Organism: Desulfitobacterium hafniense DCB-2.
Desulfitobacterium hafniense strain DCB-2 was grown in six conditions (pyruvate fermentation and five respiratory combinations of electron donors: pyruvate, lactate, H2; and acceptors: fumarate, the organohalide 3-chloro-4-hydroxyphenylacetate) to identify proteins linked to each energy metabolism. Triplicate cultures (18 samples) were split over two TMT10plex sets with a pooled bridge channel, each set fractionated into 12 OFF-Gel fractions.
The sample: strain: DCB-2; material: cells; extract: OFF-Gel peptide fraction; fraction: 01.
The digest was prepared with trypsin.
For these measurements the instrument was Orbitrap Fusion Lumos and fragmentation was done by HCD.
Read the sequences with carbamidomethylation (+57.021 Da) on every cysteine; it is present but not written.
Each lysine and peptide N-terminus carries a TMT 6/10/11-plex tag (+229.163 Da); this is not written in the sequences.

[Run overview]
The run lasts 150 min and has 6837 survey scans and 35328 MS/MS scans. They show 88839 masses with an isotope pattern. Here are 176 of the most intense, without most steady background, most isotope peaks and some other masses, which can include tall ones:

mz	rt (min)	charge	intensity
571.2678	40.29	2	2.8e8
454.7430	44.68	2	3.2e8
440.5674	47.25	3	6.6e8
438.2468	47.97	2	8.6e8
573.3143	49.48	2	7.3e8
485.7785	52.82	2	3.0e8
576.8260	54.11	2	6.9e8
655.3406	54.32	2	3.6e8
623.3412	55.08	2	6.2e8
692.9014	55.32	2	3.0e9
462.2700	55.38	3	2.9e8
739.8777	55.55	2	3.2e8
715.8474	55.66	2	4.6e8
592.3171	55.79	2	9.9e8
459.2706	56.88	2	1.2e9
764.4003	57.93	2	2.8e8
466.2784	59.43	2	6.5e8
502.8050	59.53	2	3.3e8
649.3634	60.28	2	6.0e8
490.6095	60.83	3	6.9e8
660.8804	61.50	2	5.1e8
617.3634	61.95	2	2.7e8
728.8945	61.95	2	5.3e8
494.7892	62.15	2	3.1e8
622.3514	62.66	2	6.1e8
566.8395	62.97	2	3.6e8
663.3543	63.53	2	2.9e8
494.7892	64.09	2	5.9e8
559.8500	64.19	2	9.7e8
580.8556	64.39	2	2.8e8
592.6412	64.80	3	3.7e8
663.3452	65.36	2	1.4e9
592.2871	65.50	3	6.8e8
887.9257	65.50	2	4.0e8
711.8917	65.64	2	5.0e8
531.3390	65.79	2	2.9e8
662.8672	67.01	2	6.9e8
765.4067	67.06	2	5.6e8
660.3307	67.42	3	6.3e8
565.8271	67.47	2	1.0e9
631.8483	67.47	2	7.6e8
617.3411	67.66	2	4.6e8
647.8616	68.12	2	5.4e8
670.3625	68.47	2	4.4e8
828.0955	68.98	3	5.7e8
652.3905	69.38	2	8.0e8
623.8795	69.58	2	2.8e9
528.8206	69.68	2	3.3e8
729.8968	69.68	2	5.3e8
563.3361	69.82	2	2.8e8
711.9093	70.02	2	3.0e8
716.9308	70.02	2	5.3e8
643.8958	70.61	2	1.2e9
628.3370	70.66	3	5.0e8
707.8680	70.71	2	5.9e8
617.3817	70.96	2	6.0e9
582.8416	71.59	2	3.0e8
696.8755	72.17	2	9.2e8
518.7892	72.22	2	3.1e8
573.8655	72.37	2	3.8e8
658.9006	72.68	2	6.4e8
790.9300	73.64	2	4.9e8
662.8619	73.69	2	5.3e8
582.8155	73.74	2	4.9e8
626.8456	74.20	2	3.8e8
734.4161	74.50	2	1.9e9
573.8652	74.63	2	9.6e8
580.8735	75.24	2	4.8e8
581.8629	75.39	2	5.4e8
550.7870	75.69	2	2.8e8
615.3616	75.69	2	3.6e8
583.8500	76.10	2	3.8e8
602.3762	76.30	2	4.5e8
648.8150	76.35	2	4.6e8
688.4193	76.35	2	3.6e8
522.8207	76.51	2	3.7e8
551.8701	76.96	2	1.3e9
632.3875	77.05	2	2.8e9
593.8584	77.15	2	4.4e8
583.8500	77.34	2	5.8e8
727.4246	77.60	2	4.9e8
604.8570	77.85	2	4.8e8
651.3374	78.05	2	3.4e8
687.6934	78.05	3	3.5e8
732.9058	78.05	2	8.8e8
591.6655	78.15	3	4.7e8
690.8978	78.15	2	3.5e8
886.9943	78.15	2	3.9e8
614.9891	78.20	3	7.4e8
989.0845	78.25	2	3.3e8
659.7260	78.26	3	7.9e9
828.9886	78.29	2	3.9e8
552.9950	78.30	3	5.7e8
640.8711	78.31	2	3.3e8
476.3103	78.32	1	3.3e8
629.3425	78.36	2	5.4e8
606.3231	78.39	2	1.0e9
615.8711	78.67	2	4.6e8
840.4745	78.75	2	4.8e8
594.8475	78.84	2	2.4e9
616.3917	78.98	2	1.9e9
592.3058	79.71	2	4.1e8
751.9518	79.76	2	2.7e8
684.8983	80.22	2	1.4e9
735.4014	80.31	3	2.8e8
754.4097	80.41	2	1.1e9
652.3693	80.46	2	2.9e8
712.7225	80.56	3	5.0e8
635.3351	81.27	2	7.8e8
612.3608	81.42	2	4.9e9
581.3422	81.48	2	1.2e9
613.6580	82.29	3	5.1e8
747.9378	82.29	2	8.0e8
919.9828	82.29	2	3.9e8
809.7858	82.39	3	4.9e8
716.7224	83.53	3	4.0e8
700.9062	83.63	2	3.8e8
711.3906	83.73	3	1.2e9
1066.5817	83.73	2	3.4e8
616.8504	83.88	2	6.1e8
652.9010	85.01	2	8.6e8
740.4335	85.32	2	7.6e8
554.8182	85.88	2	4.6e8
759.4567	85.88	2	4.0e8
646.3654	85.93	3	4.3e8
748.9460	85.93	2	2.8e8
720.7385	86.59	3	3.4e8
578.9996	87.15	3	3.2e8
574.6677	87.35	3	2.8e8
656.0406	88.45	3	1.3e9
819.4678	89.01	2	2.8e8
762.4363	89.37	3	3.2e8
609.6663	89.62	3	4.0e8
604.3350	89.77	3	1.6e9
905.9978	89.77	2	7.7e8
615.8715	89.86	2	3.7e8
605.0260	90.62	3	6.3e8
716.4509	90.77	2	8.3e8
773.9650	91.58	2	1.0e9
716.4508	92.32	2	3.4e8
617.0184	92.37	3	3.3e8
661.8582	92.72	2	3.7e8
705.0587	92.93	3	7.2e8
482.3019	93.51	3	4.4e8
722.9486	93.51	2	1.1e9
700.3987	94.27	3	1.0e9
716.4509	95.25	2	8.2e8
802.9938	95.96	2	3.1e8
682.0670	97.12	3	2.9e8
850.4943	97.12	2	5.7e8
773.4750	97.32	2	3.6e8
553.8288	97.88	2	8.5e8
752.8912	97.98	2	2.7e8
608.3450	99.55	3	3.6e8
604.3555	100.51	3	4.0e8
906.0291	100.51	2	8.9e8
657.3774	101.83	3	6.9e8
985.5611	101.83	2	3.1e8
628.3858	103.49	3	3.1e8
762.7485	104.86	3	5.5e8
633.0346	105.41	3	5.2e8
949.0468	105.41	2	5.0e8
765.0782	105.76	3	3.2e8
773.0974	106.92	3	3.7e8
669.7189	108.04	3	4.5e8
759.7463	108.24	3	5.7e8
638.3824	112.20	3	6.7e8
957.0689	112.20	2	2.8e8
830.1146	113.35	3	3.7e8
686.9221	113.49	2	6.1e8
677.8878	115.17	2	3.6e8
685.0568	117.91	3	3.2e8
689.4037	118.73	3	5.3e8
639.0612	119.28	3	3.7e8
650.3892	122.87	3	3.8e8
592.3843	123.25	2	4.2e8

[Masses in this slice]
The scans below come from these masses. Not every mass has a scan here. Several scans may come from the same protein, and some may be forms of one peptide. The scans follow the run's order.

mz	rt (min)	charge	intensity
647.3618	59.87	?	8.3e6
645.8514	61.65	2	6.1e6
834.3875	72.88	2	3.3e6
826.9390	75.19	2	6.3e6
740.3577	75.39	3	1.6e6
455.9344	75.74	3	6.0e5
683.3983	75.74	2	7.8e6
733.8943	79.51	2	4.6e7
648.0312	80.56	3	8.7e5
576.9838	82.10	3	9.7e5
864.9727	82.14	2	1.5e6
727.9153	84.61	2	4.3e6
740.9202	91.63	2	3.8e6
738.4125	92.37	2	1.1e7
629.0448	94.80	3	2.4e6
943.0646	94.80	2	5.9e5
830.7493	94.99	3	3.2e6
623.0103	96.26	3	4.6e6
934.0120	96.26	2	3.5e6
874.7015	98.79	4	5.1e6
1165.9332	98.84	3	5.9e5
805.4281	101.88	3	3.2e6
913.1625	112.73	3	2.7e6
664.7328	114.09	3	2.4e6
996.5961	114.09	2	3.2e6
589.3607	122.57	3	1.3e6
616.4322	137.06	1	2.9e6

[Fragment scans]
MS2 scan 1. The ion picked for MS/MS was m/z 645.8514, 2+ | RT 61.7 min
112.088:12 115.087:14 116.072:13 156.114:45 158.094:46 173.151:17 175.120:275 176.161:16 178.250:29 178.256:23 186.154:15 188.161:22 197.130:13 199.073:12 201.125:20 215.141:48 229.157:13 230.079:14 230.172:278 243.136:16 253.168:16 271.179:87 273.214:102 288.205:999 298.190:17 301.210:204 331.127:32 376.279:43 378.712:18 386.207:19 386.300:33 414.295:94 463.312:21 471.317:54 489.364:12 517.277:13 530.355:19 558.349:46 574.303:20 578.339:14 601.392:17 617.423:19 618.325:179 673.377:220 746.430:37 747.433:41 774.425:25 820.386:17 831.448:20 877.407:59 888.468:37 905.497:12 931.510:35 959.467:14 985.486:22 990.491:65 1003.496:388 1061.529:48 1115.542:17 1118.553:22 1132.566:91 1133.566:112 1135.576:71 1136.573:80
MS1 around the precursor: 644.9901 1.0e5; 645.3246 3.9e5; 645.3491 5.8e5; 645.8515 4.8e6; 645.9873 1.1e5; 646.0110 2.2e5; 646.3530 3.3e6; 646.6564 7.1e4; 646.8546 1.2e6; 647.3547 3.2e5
Interpretation: ALGSDTGGDIR, secure, 99%
What each peak is:
* 112.09 = imm. R-17
* 158.09 = y1-17
* 175.12 = y1
* 230.08 = int GGD
* 230.17 = tag ion
* 271.18 = y2-17
* 273.21 = a1
* 288.21 = y2
* 301.21 = b1
* 331.13 = int DTGG
* 386.21 = y3-17
* 386.30 = a2
* 414.30 = b2
* 471.32 = b3
* 517.28 = y5
* 530.36 = a4
* 558.35 = b4
* 618.33 = y6
* 673.38 = b5
* 746.43 = a6
* 774.43 = b6
* 820.39 = y8
* 831.45 = b7
* 877.41 = y9
* 888.47 = b8
* 985.49 = b9-18
* 990.49 = y10
* 1003.50 = b9

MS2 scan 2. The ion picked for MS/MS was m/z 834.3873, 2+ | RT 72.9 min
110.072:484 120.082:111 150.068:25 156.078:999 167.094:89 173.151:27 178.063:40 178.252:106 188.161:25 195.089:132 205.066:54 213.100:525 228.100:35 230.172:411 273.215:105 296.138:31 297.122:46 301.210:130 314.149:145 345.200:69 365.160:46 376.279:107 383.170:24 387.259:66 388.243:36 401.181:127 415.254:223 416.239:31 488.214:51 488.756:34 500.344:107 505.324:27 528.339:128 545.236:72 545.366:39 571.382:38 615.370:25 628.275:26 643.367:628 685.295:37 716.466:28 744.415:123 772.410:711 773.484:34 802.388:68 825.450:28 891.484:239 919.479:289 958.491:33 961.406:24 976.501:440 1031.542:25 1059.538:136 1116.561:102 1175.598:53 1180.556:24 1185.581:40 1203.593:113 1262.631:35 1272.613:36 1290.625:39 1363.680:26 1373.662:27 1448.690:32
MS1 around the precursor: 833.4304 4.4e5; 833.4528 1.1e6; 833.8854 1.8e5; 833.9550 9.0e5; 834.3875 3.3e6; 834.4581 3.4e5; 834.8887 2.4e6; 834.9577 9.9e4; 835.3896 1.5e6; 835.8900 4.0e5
Interpretation: ANLDEFGM(+15.99)GSSTGH, secure, 99%
What each peak is:
* 110.07 = imm. H
* 120.08 = imm. F
* 156.08 = y1
* 195.09 = y2-18
* 205.07 = int GM(+15.99)
* 213.10 = y2
* 230.17 = tag ion
* 273.22 = a1
* 296.14 = y3-18
* 301.21 = b1
* 314.15 = y3
* 383.17 = y4-18
* 387.26 = a2
* 401.18 = y4
* 415.25 = b2
* 488.21 = y5
* 500.34 = a3
* 528.34 = b3
* 545.24 = y6
* 615.37 = a4
* 628.28 = y7-64
* 643.37 = b4
* 685.30 = y8-64
* 744.42 = a5
* 772.41 = b5
* 802.39 = precursor-64^2
* 891.48 = a6
* 919.48 = b6
* 958.49 = b7-18
* 961.41 = y10-64
* 976.50 = b7
* 1059.54 = b8-64
* 1116.56 = b9-64
* 1180.56 = b9
* 1203.59 = b10-64
* 1290.63 = b11-64
* 1448.69 = b13-64

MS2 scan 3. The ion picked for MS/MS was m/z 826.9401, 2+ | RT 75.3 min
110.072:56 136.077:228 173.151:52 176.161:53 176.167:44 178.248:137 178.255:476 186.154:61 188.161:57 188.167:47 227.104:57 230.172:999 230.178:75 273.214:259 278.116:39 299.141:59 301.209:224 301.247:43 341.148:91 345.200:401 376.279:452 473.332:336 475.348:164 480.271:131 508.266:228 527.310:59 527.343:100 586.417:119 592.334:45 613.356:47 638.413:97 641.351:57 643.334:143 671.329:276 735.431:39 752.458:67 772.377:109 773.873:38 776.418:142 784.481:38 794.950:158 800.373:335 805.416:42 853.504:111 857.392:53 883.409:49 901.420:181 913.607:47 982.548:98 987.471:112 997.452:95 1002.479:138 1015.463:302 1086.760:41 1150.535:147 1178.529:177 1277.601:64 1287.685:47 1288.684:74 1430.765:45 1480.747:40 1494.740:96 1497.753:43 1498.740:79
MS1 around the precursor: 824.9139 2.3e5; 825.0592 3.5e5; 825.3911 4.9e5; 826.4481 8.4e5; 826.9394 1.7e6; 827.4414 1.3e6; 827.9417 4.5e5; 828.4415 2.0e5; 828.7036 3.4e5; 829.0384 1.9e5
Interpretation: DYYETNYVK, secure, 99%
What each peak is:
* 136.08 = imm. Y
* 230.17 = tag ion
* 278.12 = int NY
* 345.20 = b1
* 376.28 = y1
* 475.35 = y2
* 480.27 = a2
* 508.27 = b2
* 638.41 = y3
* 643.33 = a3
* 671.33 = b3
* 735.43 = y4-17
* 752.46 = y4
* 772.38 = a4
* 800.37 = b4
* 853.50 = y5
* 883.41 = b5-18
* 901.42 = b5
* 982.55 = y6
* 987.47 = a6
* 997.45 = b6-18
* 1015.46 = b6
* 1150.54 = a7
* 1178.53 = b7
* 1277.60 = b8

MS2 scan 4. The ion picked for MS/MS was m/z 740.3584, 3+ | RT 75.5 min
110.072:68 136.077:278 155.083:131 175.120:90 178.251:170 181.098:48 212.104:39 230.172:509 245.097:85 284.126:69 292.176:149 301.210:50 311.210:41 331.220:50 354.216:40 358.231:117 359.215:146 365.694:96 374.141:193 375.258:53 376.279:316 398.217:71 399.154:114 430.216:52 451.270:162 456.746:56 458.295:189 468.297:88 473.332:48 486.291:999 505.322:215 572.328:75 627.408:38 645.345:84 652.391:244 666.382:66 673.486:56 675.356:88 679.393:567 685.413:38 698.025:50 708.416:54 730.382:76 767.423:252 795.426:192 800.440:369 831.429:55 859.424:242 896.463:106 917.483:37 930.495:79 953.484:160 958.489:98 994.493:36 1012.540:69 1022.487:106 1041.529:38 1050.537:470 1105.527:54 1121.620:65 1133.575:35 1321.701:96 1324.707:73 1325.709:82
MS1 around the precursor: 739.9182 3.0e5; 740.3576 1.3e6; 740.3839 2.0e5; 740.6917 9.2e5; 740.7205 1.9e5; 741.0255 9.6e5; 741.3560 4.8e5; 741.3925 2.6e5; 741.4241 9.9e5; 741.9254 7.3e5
Interpretation: AGQPM(+15.99)EYM(+15.99)PGEDFEK, secure, 99%
What each peak is:
* 136.08 = imm. Y
* 155.08 = int PG
* 230.17 = tag ion
* 245.10 = int PM(+15.99)
* 284.13 = int PGE
* 301.21 = b1
* 358.23 = b2
* 374.14 = int PM(+15.99)E
* 376.28 = y1
* 399.15 = int PGED
* 458.30 = a3
* 486.29 = b3
* 505.32 = y2
* 652.39 = y3
* 666.38 = b5-64
* 730.38 = b5
* 767.42 = y4
* 795.43 = b6-64
* 831.43 = a6
* 859.42 = b6
* 896.46 = y5
* 953.48 = y6
* 958.49 = b7-64
* 994.49 = a7
* 1022.49 = b7
* 1050.54 = y7
* 1105.53 = b8-64
* 1133.58 = y8-64

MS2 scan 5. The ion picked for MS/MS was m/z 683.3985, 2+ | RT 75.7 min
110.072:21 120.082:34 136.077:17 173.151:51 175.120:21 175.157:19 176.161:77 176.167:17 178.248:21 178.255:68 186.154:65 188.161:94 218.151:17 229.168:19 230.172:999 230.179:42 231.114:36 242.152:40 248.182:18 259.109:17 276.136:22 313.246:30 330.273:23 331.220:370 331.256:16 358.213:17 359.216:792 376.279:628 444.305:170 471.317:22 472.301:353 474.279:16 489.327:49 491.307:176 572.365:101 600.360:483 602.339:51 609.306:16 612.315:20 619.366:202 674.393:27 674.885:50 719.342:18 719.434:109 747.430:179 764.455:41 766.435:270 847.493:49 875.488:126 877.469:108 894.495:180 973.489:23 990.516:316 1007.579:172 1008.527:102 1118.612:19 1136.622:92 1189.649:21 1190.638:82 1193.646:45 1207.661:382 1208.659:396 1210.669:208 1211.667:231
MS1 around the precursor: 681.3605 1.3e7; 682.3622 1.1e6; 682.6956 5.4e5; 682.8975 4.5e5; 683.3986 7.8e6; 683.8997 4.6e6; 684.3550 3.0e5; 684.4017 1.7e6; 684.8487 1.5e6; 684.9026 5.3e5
Interpretation: EIQFQDK, secure, 99%
What each peak is:
* 120.08 = imm. F
* 230.17 = tag ion
* 242.15 = int IQ
* 276.14 = int QF
* 331.22 = a1
* 359.22 = b1
* 376.28 = y1
* 444.31 = a2
* 472.30 = b2
* 474.28 = y2-17
* 491.31 = y2
* 572.37 = a3
* 600.36 = b3
* 602.34 = y3-17
* 619.37 = y3
* 674.39 = precursor-18^2
* 674.89 = precursor-17^2
* 719.43 = a4
* 747.43 = b4
* 766.44 = y4
* 847.49 = a5
* 875.49 = b5
* 877.47 = y5-17
* 894.50 = y5
* 973.49 = b6-17
* 990.52 = b6
* 1007.58 = y6

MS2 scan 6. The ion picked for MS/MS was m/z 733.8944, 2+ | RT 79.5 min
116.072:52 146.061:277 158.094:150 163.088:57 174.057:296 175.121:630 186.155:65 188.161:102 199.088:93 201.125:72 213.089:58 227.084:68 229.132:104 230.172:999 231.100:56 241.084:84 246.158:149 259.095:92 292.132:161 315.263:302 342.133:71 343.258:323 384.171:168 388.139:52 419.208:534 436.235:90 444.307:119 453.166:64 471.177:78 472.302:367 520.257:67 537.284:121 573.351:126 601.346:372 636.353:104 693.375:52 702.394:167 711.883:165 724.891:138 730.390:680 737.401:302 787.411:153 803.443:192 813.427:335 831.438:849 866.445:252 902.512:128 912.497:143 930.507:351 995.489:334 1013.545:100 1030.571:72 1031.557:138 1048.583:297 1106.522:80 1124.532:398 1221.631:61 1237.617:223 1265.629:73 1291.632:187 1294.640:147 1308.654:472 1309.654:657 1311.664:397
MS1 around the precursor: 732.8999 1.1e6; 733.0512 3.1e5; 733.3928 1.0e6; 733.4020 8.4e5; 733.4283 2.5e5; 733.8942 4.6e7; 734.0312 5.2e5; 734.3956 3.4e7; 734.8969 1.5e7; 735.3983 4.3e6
Interpretation: not identified

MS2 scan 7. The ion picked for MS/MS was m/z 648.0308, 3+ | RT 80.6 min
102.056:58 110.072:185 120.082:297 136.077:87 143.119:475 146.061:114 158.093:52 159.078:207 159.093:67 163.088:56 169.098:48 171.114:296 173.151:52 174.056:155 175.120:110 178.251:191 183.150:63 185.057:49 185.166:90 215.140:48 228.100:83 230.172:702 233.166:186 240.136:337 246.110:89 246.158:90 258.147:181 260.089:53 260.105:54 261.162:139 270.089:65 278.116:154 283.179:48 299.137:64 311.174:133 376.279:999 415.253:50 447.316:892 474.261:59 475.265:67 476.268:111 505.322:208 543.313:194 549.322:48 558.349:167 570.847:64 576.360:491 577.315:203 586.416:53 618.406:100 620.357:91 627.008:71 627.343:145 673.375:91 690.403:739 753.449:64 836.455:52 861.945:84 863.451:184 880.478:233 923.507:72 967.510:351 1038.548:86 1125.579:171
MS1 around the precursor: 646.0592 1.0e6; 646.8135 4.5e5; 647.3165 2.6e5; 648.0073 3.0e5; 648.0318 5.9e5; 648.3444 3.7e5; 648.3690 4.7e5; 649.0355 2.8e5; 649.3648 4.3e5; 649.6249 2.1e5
Interpretation: ANQPINDNDLIEK, favoured, 70%
What each peak is:
* 102.06 = imm. E
* 230.17 = tag ion
* 376.28 = y1
* 415.25 = b2
* 505.32 = y2
* 543.31 = b3
* 618.41 = y3
* 753.45 = b5

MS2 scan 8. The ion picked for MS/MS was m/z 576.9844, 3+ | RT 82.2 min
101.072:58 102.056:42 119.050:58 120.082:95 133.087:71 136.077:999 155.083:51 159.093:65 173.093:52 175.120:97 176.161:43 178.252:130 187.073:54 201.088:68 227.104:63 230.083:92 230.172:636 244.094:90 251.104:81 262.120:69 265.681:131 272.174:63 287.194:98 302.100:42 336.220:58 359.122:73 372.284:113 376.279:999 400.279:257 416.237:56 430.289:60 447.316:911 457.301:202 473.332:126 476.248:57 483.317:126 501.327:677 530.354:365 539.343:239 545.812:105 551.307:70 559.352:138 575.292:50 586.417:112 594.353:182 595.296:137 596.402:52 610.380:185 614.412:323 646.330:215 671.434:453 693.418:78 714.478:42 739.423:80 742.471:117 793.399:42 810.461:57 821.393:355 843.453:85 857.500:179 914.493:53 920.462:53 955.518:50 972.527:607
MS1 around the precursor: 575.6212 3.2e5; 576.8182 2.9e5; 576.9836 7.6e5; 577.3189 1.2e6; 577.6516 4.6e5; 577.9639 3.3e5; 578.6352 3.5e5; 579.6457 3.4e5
Interpretation: GLTIGADDYM(+15.99)AK, secure, 99%
What each peak is:
* 136.08 = imm. Y
* 187.07 = int AD
* 230.17 = tag ion
* 244.09 = int GAD
* 287.19 = b1
* 302.10 = int ADD
* 359.12 = int GADD
* 372.28 = a2
* 376.28 = y1
* 400.28 = b2
* 430.29 = y2-17
* 447.32 = y2
* 473.33 = a3
* 483.32 = b3-18
* 501.33 = b3
* 530.35 = y3-64
* 586.42 = a4
* 594.35 = y3
* 596.40 = b4-18
* 614.41 = b4
* 671.43 = b5
* 693.42 = y4-64
* 714.48 = a6
* 742.47 = b6
* 857.50 = b7
* 972.53 = b8

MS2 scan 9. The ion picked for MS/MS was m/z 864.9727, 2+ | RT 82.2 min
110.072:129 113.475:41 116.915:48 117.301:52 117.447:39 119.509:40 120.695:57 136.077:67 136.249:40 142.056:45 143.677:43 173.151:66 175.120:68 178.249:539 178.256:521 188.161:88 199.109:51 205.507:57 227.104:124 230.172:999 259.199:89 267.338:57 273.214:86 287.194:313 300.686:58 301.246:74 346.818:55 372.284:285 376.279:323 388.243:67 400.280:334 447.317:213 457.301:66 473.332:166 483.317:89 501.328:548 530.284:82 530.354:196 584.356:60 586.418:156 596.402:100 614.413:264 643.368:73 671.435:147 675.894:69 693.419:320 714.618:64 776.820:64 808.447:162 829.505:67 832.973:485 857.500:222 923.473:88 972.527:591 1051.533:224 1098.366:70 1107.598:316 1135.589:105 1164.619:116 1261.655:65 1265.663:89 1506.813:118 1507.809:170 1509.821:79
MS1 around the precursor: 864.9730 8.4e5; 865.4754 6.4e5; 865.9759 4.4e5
The same neutral mass as scan 8, at another charge and at about the same time. The peaks in common include scan 8's b2, b3, b4, b5, b7, b8, y1 and y2.
Interpretation: GLTIGADDYM(+15.99)AK, secure, 99%
What each peak is:
* 136.08 = imm. Y
* 230.17 = tag ion
* 259.20 = a1
* 287.19 = b1
* 372.28 = a2
* 376.28 = y1
* 400.28 = b2
* 447.32 = y2
* 473.33 = a3
* 483.32 = b3-18
* 501.33 = b3
* 530.35 = y3-64
* 586.42 = a4
* 596.40 = b4-18
* 614.41 = b4
* 671.44 = b5
* 693.42 = y4-64
* 808.45 = y5-64
* 829.51 = a7
* 832.97 = precursor-64^2
* 857.50 = b7
* 923.47 = y6-64
* 972.53 = b8
* 1051.53 = y8-64
* 1107.60 = a9
* 1135.59 = b9
* 1164.62 = y9-64
* 1265.66 = y10-64

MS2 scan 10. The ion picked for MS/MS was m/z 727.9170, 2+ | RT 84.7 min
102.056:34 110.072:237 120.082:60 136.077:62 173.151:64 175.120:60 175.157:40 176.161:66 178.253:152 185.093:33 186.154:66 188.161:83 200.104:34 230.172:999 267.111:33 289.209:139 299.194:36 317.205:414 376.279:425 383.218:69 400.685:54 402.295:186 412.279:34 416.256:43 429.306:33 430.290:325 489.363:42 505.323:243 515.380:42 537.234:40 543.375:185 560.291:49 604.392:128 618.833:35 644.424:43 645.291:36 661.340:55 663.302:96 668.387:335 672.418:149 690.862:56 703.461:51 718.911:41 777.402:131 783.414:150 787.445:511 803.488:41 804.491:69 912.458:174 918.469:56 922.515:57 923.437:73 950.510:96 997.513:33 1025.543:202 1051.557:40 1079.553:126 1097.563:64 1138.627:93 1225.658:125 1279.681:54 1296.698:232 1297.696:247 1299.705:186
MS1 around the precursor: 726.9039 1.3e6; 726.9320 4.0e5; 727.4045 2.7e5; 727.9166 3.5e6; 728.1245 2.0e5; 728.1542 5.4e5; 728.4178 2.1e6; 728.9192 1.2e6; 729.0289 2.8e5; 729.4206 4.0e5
Interpretation: SLIEYEDK, favoured, 80%; alternatively SLIEYDEK, outside chance, 20%
What each peak is for the leading candidate:
* 102.06 = imm. E
* 136.08 = imm. Y
* 230.17 = tag ion
* 289.21 = a1
* 317.21 = b1
* 376.28 = y1
* 402.30 = a2
* 412.28 = b2-18
* 430.29 = b2
* 515.38 = a3
* 543.38 = b3
* 644.42 = a4
* 672.42 = b4
* 718.91 = precursor-18^2
* 783.41 = y4
* 912.46 = y5
* 1025.54 = y6
* 1051.56 = a7
* 1079.55 = b7
* 1138.63 = y7

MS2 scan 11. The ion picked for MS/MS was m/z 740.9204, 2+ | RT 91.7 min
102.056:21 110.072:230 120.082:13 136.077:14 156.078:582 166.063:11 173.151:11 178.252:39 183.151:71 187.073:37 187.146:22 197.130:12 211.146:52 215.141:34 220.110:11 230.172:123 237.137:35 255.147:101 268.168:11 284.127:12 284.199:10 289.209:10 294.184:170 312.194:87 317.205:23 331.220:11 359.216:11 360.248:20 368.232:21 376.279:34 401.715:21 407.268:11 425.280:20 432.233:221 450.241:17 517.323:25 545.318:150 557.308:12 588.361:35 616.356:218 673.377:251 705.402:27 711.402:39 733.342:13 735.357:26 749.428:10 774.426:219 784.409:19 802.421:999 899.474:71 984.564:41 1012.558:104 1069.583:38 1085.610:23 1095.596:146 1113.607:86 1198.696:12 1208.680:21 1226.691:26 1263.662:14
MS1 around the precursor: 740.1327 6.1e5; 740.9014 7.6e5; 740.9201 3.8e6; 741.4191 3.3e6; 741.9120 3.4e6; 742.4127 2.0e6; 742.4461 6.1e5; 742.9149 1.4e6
Interpretation: SDLAGEPLTLVH, secure, 99%
What each peak is:
* 102.06 = imm. E
* 110.07 = imm. H
* 156.08 = y1
* 183.15 = int PL-28
* 187.07 = int GE
* 187.15 = int LT-28
* 197.13 = int LT-18
* 211.15 = int PL
* 215.14 = int LT
* 230.17 = tag ion
* 237.14 = y2-18
* 255.15 = y2
* 284.13 = int GEP
* 289.21 = a1
* 294.18 = int PLT-18
* 312.19 = int PLT
* 317.21 = b1
* 368.23 = y3
* 425.28 = int PLTL
* 432.23 = b2
* 517.32 = a3
* 545.32 = b3
* 588.36 = a4
* 616.36 = b4
* 673.38 = b5
* 774.43 = a6
* 784.41 = b6-18
* 802.42 = b6
* 899.47 = b7
* 984.56 = a8
* 1012.56 = b8
* 1085.61 = a9
* 1095.60 = b9-18
* 1113.61 = b9
* 1198.70 = a10
* 1208.68 = b10-18
* 1226.69 = b10

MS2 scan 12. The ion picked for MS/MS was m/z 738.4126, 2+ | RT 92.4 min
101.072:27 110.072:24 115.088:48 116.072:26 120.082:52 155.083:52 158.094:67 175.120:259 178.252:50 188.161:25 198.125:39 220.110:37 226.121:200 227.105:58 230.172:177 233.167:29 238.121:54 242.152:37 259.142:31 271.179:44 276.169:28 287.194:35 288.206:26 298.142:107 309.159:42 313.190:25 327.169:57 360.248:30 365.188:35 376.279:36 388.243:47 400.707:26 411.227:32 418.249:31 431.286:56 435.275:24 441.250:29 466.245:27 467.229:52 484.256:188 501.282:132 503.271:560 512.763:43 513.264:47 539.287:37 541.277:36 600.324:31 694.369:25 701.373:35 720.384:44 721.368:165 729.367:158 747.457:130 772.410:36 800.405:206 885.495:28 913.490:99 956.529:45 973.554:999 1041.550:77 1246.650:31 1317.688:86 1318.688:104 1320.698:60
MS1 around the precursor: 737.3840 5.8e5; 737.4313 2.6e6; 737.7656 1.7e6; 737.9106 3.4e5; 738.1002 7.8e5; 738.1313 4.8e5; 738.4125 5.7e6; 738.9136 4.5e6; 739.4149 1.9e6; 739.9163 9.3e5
Interpretation: GTDPEALQFLR, secure, 99%
What each peak is:
* 101.07 = imm. Q
* 120.08 = imm. F
* 158.09 = y1-17
* 175.12 = y1
* 227.11 = int PE
* 230.17 = tag ion
* 242.15 = int LQ
* 271.18 = y2-17
* 287.19 = b1
* 288.21 = y2
* 298.14 = int PEA
* 313.19 = int ALQ
* 360.25 = a2
* 388.24 = b2
* 411.23 = int PEAL
* 418.25 = y3-17
* 435.28 = y3
* 503.27 = b3
* 539.29 = int PEALQ
* 600.32 = b4
* 701.37 = a5
* 729.37 = b5
* 747.46 = y6
* 772.41 = a6
* 800.41 = b6
* 885.50 = a7
* 913.49 = b7
* 956.53 = y8-17
* 973.55 = y8
* 1041.55 = b8

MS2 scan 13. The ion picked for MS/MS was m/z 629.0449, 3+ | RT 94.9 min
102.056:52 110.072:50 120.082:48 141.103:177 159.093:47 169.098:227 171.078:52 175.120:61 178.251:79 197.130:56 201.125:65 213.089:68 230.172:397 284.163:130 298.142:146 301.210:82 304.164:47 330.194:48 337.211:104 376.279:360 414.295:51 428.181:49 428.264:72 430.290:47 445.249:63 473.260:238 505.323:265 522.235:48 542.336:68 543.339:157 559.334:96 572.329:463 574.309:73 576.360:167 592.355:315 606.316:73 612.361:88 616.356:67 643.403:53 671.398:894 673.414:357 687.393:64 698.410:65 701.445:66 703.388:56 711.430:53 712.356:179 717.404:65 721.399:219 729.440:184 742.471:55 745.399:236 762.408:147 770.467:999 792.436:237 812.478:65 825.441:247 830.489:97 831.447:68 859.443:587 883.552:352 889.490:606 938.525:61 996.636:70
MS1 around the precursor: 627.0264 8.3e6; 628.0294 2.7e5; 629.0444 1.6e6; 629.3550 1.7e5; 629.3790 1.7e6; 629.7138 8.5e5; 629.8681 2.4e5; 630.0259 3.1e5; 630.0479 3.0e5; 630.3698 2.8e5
Interpretation: NEVVVILPAESEK, secure, 99%
What each peak is:
* 102.06 = imm. E
* 141.10 = int PA-28
* 169.10 = int PA
* 230.17 = tag ion
* 298.14 = int PAE
* 376.28 = y1
* 445.25 = y6^2
* 473.26 = b2
* 505.32 = y2
* 572.33 = b3
* 592.36 = y3
* 643.40 = a4
* 671.40 = b4
* 703.39 = y4-18
* 721.40 = y4
* 742.47 = a5
* 770.47 = b5
* 792.44 = y5
* 883.55 = b6
* 889.49 = y6
* 996.64 = b7

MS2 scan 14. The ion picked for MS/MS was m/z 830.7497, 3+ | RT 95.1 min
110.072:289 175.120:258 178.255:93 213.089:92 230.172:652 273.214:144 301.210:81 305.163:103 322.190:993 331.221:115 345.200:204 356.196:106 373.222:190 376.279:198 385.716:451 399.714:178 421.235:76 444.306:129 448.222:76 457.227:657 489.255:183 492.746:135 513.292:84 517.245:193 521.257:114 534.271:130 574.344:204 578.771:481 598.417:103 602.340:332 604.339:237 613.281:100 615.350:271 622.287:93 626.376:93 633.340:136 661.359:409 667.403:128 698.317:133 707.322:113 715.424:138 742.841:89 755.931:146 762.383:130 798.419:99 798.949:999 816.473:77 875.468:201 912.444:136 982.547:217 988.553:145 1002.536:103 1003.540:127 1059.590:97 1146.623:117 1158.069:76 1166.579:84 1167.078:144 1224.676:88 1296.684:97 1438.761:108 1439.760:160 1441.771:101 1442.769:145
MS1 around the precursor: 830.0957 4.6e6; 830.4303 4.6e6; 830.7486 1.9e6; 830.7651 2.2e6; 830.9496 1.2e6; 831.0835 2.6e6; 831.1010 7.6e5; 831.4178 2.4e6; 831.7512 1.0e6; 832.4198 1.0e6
Interpretation: TICGHDAGDSTSALLEVPDFR, secure, 99%
What each peak is:
* 110.07 = imm. H
* 175.12 = y1
* 213.09 = int PD
* 230.17 = tag ion
* 305.16 = y2-17
* 322.19 = y2
* 331.22 = b1
* 399.71 = b5^2
* 444.31 = b2
* 448.22 = b6-18^2
* 457.23 = b6^2
* 492.75 = b7^2
* 517.25 = y4-17
* 521.26 = b8^2
* 534.27 = y4
* 578.77 = b9^2
* 604.34 = b3
* 613.28 = b10-18^2
* 622.29 = b10^2
* 633.34 = y5
* 661.36 = b4
* 707.32 = b12-18^2
* 742.84 = b13-18^2
* 762.38 = y6
* 798.42 = b5
* 875.47 = y7
* 988.55 = y8
* 1059.59 = y9
* 1146.62 = y10

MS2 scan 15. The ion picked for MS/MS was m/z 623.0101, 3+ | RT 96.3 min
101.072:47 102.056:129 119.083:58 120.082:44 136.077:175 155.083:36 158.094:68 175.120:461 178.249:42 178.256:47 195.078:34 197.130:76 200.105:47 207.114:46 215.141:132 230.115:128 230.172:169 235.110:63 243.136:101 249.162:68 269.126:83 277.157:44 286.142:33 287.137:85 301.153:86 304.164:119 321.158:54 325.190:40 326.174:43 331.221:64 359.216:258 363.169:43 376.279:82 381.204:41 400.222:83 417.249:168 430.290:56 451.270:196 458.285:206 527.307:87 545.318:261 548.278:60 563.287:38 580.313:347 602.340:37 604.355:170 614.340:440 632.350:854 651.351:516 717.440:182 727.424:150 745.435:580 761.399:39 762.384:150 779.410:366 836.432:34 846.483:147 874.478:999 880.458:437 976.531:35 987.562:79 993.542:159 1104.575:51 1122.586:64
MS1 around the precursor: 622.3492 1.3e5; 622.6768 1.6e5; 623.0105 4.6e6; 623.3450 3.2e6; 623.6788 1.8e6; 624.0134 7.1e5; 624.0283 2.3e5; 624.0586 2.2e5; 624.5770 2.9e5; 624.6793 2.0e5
Interpretation: EVSSLELTQAYLER, secure, 99%
What each peak is:
* 101.07 = imm. Q
* 102.06 = imm. E
* 136.08 = imm. Y
* 158.09 = y1-17
* 175.12 = y1
* 197.13 = int LT-18
* 200.11 = int QA
* 207.11 = int AY-28
* 215.14 = int LT
* 230.12 = int TQ
* 230.17 = tag ion
* 235.11 = int AY
* 243.14 = int LE
* 249.16 = int YL-28
* 277.16 = int YL
* 287.14 = y2-17
* 301.15 = int TQA
* 304.16 = y2
* 331.22 = a1
* 359.22 = b1
* 363.17 = int QAY
* 381.20 = y6-18^2
* 400.22 = y3-17
* 417.25 = y3
* 430.29 = a2
* 458.29 = b2
* 527.31 = b3-18
* 545.32 = b3
* 563.29 = y4-17
* 580.31 = y4
* 604.36 = a4
* 614.34 = b4-18
* 632.35 = b4
* 651.35 = y5
* 717.44 = a5
* 727.42 = b5-18
* 745.44 = b5
* 761.40 = y6-18
* 762.38 = y6-17
* 779.41 = y6
* 846.48 = a6
* 874.48 = b6
* 880.46 = y7
* 987.56 = b7
* 993.54 = y8
* 1104.58 = y9-18
* 1122.59 = y9

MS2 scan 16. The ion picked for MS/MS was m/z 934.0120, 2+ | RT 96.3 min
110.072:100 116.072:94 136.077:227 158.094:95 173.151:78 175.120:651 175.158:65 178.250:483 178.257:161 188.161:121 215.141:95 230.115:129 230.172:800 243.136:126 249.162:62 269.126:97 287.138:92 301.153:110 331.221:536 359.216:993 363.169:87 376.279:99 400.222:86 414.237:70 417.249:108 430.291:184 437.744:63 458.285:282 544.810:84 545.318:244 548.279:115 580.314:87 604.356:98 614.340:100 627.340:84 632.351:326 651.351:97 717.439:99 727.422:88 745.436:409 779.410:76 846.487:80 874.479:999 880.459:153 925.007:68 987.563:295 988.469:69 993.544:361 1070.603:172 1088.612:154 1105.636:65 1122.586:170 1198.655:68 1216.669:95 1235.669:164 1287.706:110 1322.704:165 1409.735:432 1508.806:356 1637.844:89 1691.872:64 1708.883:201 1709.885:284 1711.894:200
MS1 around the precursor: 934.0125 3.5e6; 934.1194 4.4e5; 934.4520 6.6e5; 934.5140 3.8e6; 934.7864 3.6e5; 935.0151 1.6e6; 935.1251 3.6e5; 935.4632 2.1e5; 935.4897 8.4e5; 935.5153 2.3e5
Same neutral mass as scan 15, at another charge and at about the same time. The peaks in common include scan 15's y1, y3, y4, y5, y6, y7, y8 and y9.
Interpretation: EVSSLELTQAYLER, secure, 99%
What each peak is:
* 136.08 = imm. Y
* 158.09 = y1-17
* 175.12 = y1
* 215.14 = int LT
* 230.12 = int TQ
* 230.17 = tag ion
* 243.14 = int LE
* 287.14 = y2-17
* 301.15 = int TQA
* 331.22 = a1
* 359.22 = b1
* 363.17 = int QAY
* 400.22 = y3-17
* 414.24 = int LTQA
* 417.25 = y3
* 430.29 = a2
* 458.29 = b2
* 545.32 = b3
* 580.31 = y4
* 604.36 = a4
* 614.34 = b4-18
* 632.35 = b4
* 651.35 = y5
* 717.44 = a5
* 727.42 = b5-18
* 745.44 = b5
* 779.41 = y6
* 846.49 = a6
* 874.48 = b6
* 880.46 = y7
* 925.01 = precursor-18^2
* 987.56 = b7
* 993.54 = y8
* 1070.60 = b8-18
* 1088.61 = b8
* 1122.59 = y9
* 1198.66 = b9-18
* 1216.67 = b9
* 1235.67 = y10
* 1287.71 = b10
* 1322.70 = y11
* 1409.74 = y12
* 1508.81 = y13

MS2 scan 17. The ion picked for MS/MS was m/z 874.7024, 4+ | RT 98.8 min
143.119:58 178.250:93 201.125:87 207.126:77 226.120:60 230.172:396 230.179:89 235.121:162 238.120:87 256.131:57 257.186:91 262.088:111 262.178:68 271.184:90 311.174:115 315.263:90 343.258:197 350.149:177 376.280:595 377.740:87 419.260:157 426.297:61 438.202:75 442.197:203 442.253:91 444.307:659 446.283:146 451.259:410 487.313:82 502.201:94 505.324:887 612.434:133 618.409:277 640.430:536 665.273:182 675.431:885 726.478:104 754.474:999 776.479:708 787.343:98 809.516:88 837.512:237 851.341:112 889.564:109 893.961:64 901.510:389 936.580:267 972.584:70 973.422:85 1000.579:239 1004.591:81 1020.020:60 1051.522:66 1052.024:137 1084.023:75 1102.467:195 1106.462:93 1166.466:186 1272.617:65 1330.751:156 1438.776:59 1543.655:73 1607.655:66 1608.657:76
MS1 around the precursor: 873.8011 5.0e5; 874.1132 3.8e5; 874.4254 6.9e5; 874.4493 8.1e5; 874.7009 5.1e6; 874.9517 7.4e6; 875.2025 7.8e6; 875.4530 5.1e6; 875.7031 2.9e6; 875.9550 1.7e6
Interpretation: ITPVNM(+15.99)VPAGM(+15.99)EPHDWEPSAADITGLEK, secure, 99%
What each peak is:
* 207.13 = int PH-28
* 226.12 = int PAG
* 230.17 = tag ion
* 235.12 = int PH
* 238.12 = int PSA-18
* 256.13 = int PSA
* 262.09 = int NM(+15.99)
* 311.17 = int PVN
* 315.26 = a1
* 343.26 = b1
* 350.15 = int PHD
* 376.28 = y1
* 426.30 = b2-18
* 442.20 = int PSAAD
* 444.31 = b2
* 487.31 = y2-18
* 502.20 = int PAGM(+15.99)E
* 505.32 = y2
* 612.43 = a4
* 618.41 = y3
* 640.43 = b4
* 665.27 = int PHDWE
* 675.43 = y4
* 726.48 = a5
* 754.47 = b5
* 776.48 = y5
* 837.51 = b6-64
* 889.56 = y6
* 901.51 = b6
* 936.58 = b7-64
* 972.58 = a7
* 1000.58 = b7
* 1004.59 = y7
* 1330.75 = y11

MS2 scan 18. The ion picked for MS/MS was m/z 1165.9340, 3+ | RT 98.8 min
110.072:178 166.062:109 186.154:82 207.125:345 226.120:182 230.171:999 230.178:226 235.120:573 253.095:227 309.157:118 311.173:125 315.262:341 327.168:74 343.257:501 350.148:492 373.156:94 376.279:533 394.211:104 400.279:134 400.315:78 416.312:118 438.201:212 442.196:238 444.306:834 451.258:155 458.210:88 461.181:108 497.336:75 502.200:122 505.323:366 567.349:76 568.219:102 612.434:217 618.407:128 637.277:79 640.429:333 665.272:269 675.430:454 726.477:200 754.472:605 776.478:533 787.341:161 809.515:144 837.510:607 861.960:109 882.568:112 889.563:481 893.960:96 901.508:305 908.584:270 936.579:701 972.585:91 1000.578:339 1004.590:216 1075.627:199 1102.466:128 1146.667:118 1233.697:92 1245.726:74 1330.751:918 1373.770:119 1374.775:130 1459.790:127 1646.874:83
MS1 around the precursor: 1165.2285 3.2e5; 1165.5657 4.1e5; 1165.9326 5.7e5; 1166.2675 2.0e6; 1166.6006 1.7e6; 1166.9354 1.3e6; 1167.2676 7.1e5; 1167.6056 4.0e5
Same neutral mass as scan 17, at another charge and at about the same time. Shared peaks include scan 17's y1, y2, y3, y4, y5, y6, y7 and y11.
Interpretation: ITPVNM(+15.99)VPAGM(+15.99)EPHDWEPSAADITGLEK, secure, 99%
What each peak is:
* 110.07 = imm. H
* 207.13 = int PH-28
* 226.12 = int PAG
* 230.17 = tag ion
* 235.12 = int PH
* 253.10 = int HD
* 311.17 = int PVN
* 315.26 = a1
* 327.17 = int PSAA
* 343.26 = b1
* 350.15 = int PHD
* 373.16 = int PAGM(+15.99)
* 376.28 = y1
* 416.31 = a2
* 442.20 = int PSAAD
* 444.31 = b2
* 458.21 = int PVNM(+15.99)
* 502.20 = int PAGM(+15.99)E
* 505.32 = y2
* 568.22 = int HDWE
* 612.43 = a4
* 618.41 = y3
* 640.43 = b4
* 665.27 = int PHDWE
* 675.43 = y4
* 726.48 = a5
* 754.47 = b5
* 776.48 = y5
* 837.51 = b6-64
* 889.56 = y6
* 901.51 = b6
* 936.58 = b7-64
* 972.59 = a7
* 1000.58 = b7
* 1004.59 = y7
* 1075.63 = y8
* 1146.67 = y9
* 1233.70 = y10
* 1330.75 = y11
* 1459.79 = y12

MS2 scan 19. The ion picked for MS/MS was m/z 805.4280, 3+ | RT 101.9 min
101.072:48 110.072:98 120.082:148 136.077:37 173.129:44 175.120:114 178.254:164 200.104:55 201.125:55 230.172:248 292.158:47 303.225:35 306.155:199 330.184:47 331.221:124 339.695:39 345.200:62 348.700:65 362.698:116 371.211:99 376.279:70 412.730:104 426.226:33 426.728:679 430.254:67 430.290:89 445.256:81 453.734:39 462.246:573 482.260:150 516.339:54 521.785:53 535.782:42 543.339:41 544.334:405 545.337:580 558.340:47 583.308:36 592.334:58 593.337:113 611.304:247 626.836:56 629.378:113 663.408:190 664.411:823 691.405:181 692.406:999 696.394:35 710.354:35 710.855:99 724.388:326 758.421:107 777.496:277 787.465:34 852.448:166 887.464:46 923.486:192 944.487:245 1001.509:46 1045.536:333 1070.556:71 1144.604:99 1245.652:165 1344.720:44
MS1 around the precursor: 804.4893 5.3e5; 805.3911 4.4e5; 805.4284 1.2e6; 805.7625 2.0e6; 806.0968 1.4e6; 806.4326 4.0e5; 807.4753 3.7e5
Interpretation: DHELQAFVTVTGEEALAQAR, secure, 99%
What each peak is:
* 101.07 = imm. Q
* 110.07 = imm. H
* 120.08 = imm. F
* 173.13 = int VT-28
* 175.12 = y1
* 200.10 = int QA
* 201.13 = int VT
* 230.17 = tag ion
* 306.16 = b3^2
* 345.20 = b1
* 362.70 = b4^2
* 426.73 = b5^2
* 445.26 = y4
* 453.73 = b6-17^2
* 462.25 = b6^2
* 482.26 = b2
* 535.78 = b7^2
* 558.34 = y5
* 583.31 = a3
* 611.30 = b3
* 626.84 = b9-18^2
* 629.38 = y6
* 696.39 = a4
* 724.39 = b4
* 758.42 = y7
* 852.45 = b5
* 887.46 = y8
* 923.49 = b6
* 944.49 = y9
* 1045.54 = y10
* 1070.56 = b7
* 1144.60 = y11
* 1245.65 = y12
* 1344.72 = y13

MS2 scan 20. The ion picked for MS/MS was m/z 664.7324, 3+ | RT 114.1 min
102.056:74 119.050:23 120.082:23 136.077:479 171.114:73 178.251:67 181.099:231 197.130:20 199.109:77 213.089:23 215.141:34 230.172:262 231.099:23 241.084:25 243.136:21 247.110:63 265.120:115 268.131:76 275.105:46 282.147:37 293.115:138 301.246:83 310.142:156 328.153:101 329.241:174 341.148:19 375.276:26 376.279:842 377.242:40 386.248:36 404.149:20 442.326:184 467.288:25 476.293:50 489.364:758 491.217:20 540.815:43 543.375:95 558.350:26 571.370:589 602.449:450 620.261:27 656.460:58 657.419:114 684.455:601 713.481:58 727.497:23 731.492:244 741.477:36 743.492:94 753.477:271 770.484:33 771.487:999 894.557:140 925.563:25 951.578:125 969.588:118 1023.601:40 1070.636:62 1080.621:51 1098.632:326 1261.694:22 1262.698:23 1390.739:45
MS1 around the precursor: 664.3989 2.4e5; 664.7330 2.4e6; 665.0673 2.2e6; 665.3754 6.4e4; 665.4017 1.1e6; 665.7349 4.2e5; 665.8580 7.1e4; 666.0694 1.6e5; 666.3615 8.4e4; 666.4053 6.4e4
Interpretation: VLELSPTEYELLK, secure, 99%
What each peak is:
* 102.06 = imm. E
* 136.08 = imm. Y
* 171.11 = int PT-28
* 181.10 = int PT-18
* 199.11 = int PT
* 213.09 = int TE-18
* 215.14 = int LE-28
* 230.17 = tag ion
* 231.10 = int TE
* 243.14 = int LE
* 265.12 = int EY-28
* 275.11 = int EY-18
* 293.12 = int EY
* 301.25 = a1
* 310.14 = int PTE-18
* 328.15 = int PTE
* 329.24 = b1
* 376.28 = y1
* 442.33 = b2
* 489.36 = y2
* 491.22 = int PTEY
* 543.38 = a3
* 571.37 = b3
* 602.45 = y3
* 620.26 = int PTEYE
* 656.46 = a4
* 684.46 = b4
* 713.48 = y4-18
* 731.49 = y4
* 743.49 = a5
* 753.48 = b5-18
* 771.49 = b5
* 894.56 = y5
* 951.58 = b7-18
* 969.59 = b7
* 1023.60 = y6
* 1070.64 = a8
* 1080.62 = b8-18
* 1098.63 = b8
* 1261.69 = b9
* 1262.70 = b9 iso1
* 1390.74 = b10

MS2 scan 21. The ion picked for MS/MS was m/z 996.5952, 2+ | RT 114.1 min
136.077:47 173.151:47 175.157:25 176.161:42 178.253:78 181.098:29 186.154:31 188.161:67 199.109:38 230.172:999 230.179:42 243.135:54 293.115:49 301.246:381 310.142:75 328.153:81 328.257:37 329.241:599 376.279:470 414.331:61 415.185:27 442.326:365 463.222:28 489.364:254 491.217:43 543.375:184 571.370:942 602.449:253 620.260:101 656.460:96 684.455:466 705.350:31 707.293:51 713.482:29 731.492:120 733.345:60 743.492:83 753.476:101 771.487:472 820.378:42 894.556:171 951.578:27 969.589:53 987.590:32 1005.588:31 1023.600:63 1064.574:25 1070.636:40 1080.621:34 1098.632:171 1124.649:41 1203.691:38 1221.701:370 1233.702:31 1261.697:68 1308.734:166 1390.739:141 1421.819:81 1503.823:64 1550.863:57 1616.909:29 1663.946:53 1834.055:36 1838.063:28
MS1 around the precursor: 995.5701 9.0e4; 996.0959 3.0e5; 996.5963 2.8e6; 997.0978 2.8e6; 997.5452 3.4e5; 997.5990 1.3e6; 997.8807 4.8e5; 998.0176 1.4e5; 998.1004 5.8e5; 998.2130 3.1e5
Same neutral mass as scan 20, in a different charge state and at about the same time. Recurring here: scan 20's b9, b10, y1, y2, y3, y4, y5 and y6.
Interpretation: VLELSPTEYELLK, secure, 99%
What each peak is:
* 136.08 = imm. Y
* 181.10 = int PT-18
* 199.11 = int PT
* 230.17 = tag ion
* 243.14 = int LE
* 293.12 = int EY
* 301.25 = a1
* 310.14 = int PTE-18
* 328.15 = int PTE
* 329.24 = b1
* 376.28 = y1
* 414.33 = a2
* 415.19 = int SPTE
* 442.33 = b2
* 489.36 = y2
* 491.22 = int PTEY
* 543.38 = a3
* 571.37 = b3
* 602.45 = y3
* 620.26 = int PTEYE
* 656.46 = a4
* 684.46 = b4
* 713.48 = y4-18
* 731.49 = y4
* 733.35 = int PTEYEL
* 743.49 = a5
* 753.48 = b5-18
* 771.49 = b5
* 894.56 = y5
* 951.58 = b7-18
* 969.59 = b7
* 987.59 = precursor-18^2
* 1005.59 = y6-18
* 1023.60 = y6
* 1070.64 = a8
* 1080.62 = b8-18
* 1098.63 = b8
* 1124.65 = y7
* 1203.69 = y8-18
* 1221.70 = y8
* 1233.70 = a9
* 1261.70 = b9
* 1308.73 = y9
* 1390.74 = b10
* 1421.82 = y10
* 1503.82 = b11
* 1550.86 = y11
* 1616.91 = b12
* 1663.95 = y12

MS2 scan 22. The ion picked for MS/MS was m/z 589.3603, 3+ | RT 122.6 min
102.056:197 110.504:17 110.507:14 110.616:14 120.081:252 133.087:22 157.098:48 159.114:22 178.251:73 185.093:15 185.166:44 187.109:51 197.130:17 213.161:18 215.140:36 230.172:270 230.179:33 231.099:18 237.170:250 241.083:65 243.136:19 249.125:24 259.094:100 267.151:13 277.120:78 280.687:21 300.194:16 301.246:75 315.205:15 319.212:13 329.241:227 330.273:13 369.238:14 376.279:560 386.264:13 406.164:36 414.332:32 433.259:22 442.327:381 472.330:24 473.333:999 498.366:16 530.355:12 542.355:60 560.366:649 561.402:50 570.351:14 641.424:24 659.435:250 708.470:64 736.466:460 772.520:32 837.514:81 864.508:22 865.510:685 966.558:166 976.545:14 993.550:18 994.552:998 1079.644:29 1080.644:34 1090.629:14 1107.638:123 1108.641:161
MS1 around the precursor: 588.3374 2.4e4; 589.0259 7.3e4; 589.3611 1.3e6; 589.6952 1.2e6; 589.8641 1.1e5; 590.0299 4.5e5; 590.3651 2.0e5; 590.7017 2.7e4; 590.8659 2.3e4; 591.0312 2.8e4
Interpretation: VIFFEELVSPK, secure, 99%
What each peak is:
* 102.06 = imm. E
* 120.08 = imm. F
* 157.10 = int SP-28
* 159.11 = int VS-28
* 185.09 = int SP
* 185.17 = int LV-28
* 187.11 = int VS
* 213.16 = int LV
* 215.14 = int EL-28
* 230.17 = tag ion
* 231.10 = int EE-28
* 237.17 = y2^2
* 241.08 = int EE-18
* 243.14 = int EL
* 249.13 = int FE-28
* 259.09 = int EE
* 277.12 = int FE
* 280.69 = y3^2
* 300.19 = int LVS
* 301.25 = a1
* 329.24 = b1
* 376.28 = y1
* 406.16 = int FEE
* 414.33 = a2
* 442.33 = b2
* 473.33 = y2
* 542.36 = y3-18
* 560.37 = y3
* 561.40 = a3
* 641.42 = y4-18
* 659.44 = y4
* 708.47 = a4
* 736.47 = b4
* 772.52 = y5
* 837.51 = a5
* 865.51 = b5
* 966.56 = a6
* 976.55 = b6-18
* 994.55 = b6
* 1079.64 = a7
* 1080.64 = a7 iso1
* 1107.64 = b7
* 1108.64 = b7 iso1

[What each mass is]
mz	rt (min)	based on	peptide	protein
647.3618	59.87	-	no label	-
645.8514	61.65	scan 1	ALGSDTGGDIR	gatA
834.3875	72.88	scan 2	ANLDEFGM(+15.99)GSSTGH	gatA
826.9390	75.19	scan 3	DYYETNYVK	Periplasmic solute binding protein (B8FY06)
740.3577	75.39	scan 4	AGQPM(+15.99)EYM(+15.99)PGEDFEK	Uncharacterized protein (B8FVL9)
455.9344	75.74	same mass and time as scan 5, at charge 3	EIQFQDK	Stage 0 sporulation protein A homolog (B8FYH8)
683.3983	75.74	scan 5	EIQFQDK	Stage 0 sporulation protein A homolog (B8FYH8)
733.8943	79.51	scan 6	no label	-
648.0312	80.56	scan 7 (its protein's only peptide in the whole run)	ANQPINDNDLIEK (uncertain)	DUF2357 domain-containing protein (B8FUI2), if the peptide is right (rests on one peptide)
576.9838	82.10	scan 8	GLTIGADDYM(+15.99)AK	Stage 0 sporulation protein A homolog (B8FYH8)
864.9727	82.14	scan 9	GLTIGADDYM(+15.99)AK	Stage 0 sporulation protein A homolog (B8FYH8)
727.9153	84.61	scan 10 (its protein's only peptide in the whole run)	SLIEYEDK (uncertain)	Uncharacterized protein (B8G2H4), if the peptide is right (rests on one peptide)
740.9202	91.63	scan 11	SDLAGEPLTLVH	gatA
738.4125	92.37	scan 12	GTDPEALQFLR	Uncharacterized protein (B8FVL9)
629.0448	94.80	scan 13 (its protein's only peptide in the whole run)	NEVVVILPAESEK	Transcriptional regulator, CdaR (B8FTE4) (rests on one peptide)
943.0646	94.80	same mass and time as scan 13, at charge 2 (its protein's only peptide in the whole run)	NEVVVILPAESEK	Transcriptional regulator, CdaR (B8FTE4) (rests on one peptide)
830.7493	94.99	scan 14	TICGHDAGDSTSALLEVPDFR	gatA
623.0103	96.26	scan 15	EVSSLELTQAYLER	gatA
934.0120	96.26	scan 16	EVSSLELTQAYLER	gatA
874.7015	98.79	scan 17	ITPVNM(+15.99)VPAGM(+15.99)EPHDWEPSAADITGLEK	Periplasmic solute binding protein (B8FY06)
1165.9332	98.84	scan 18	ITPVNM(+15.99)VPAGM(+15.99)EPHDWEPSAADITGLEK	Periplasmic solute binding protein (B8FY06)
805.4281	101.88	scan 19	DHELQAFVTVTGEEALAQAR	gatA
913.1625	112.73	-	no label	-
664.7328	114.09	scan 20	VLELSPTEYELLK	Stage 0 sporulation protein A homolog (B8FYH8)
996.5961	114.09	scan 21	VLELSPTEYELLK	Stage 0 sporulation protein A homolog (B8FYH8)
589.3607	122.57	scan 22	VIFFEELVSPK	Periplasmic solute binding protein (B8FY06)
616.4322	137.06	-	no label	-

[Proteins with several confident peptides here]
- Scans 1, 2, 11, 14, 15, 16 and 19: 6 peptides of Glutamyl-tRNA(Gln) amidotransferase subunit A (gatA, B8FXM3). These scans cover residues 19-32, 37-56, 122-135, 170-180, 229-249 and 414-425 of its 491 residues.
- Scans 3, 17, 18 and 22: 3 peptides of Periplasmic solute binding protein (Dhaf_0042, B8FY06). These scans cover residues 63-90, 192-200 and 273-283 of its 332 residues.
- Scans 4 and 12: 2 peptides of Uncharacterized protein (Dhaf_4416, B8FVL9). These scans cover residues 264-274 and 293-307 of its 327 residues.
- Scans 5, 8, 9, 20 and 21: 3 peptides of Stage 0 sporulation protein A homolog (Dhaf_1005, B8FYH8). These scans cover residues 95-106 and 145-164 of its 227 residues.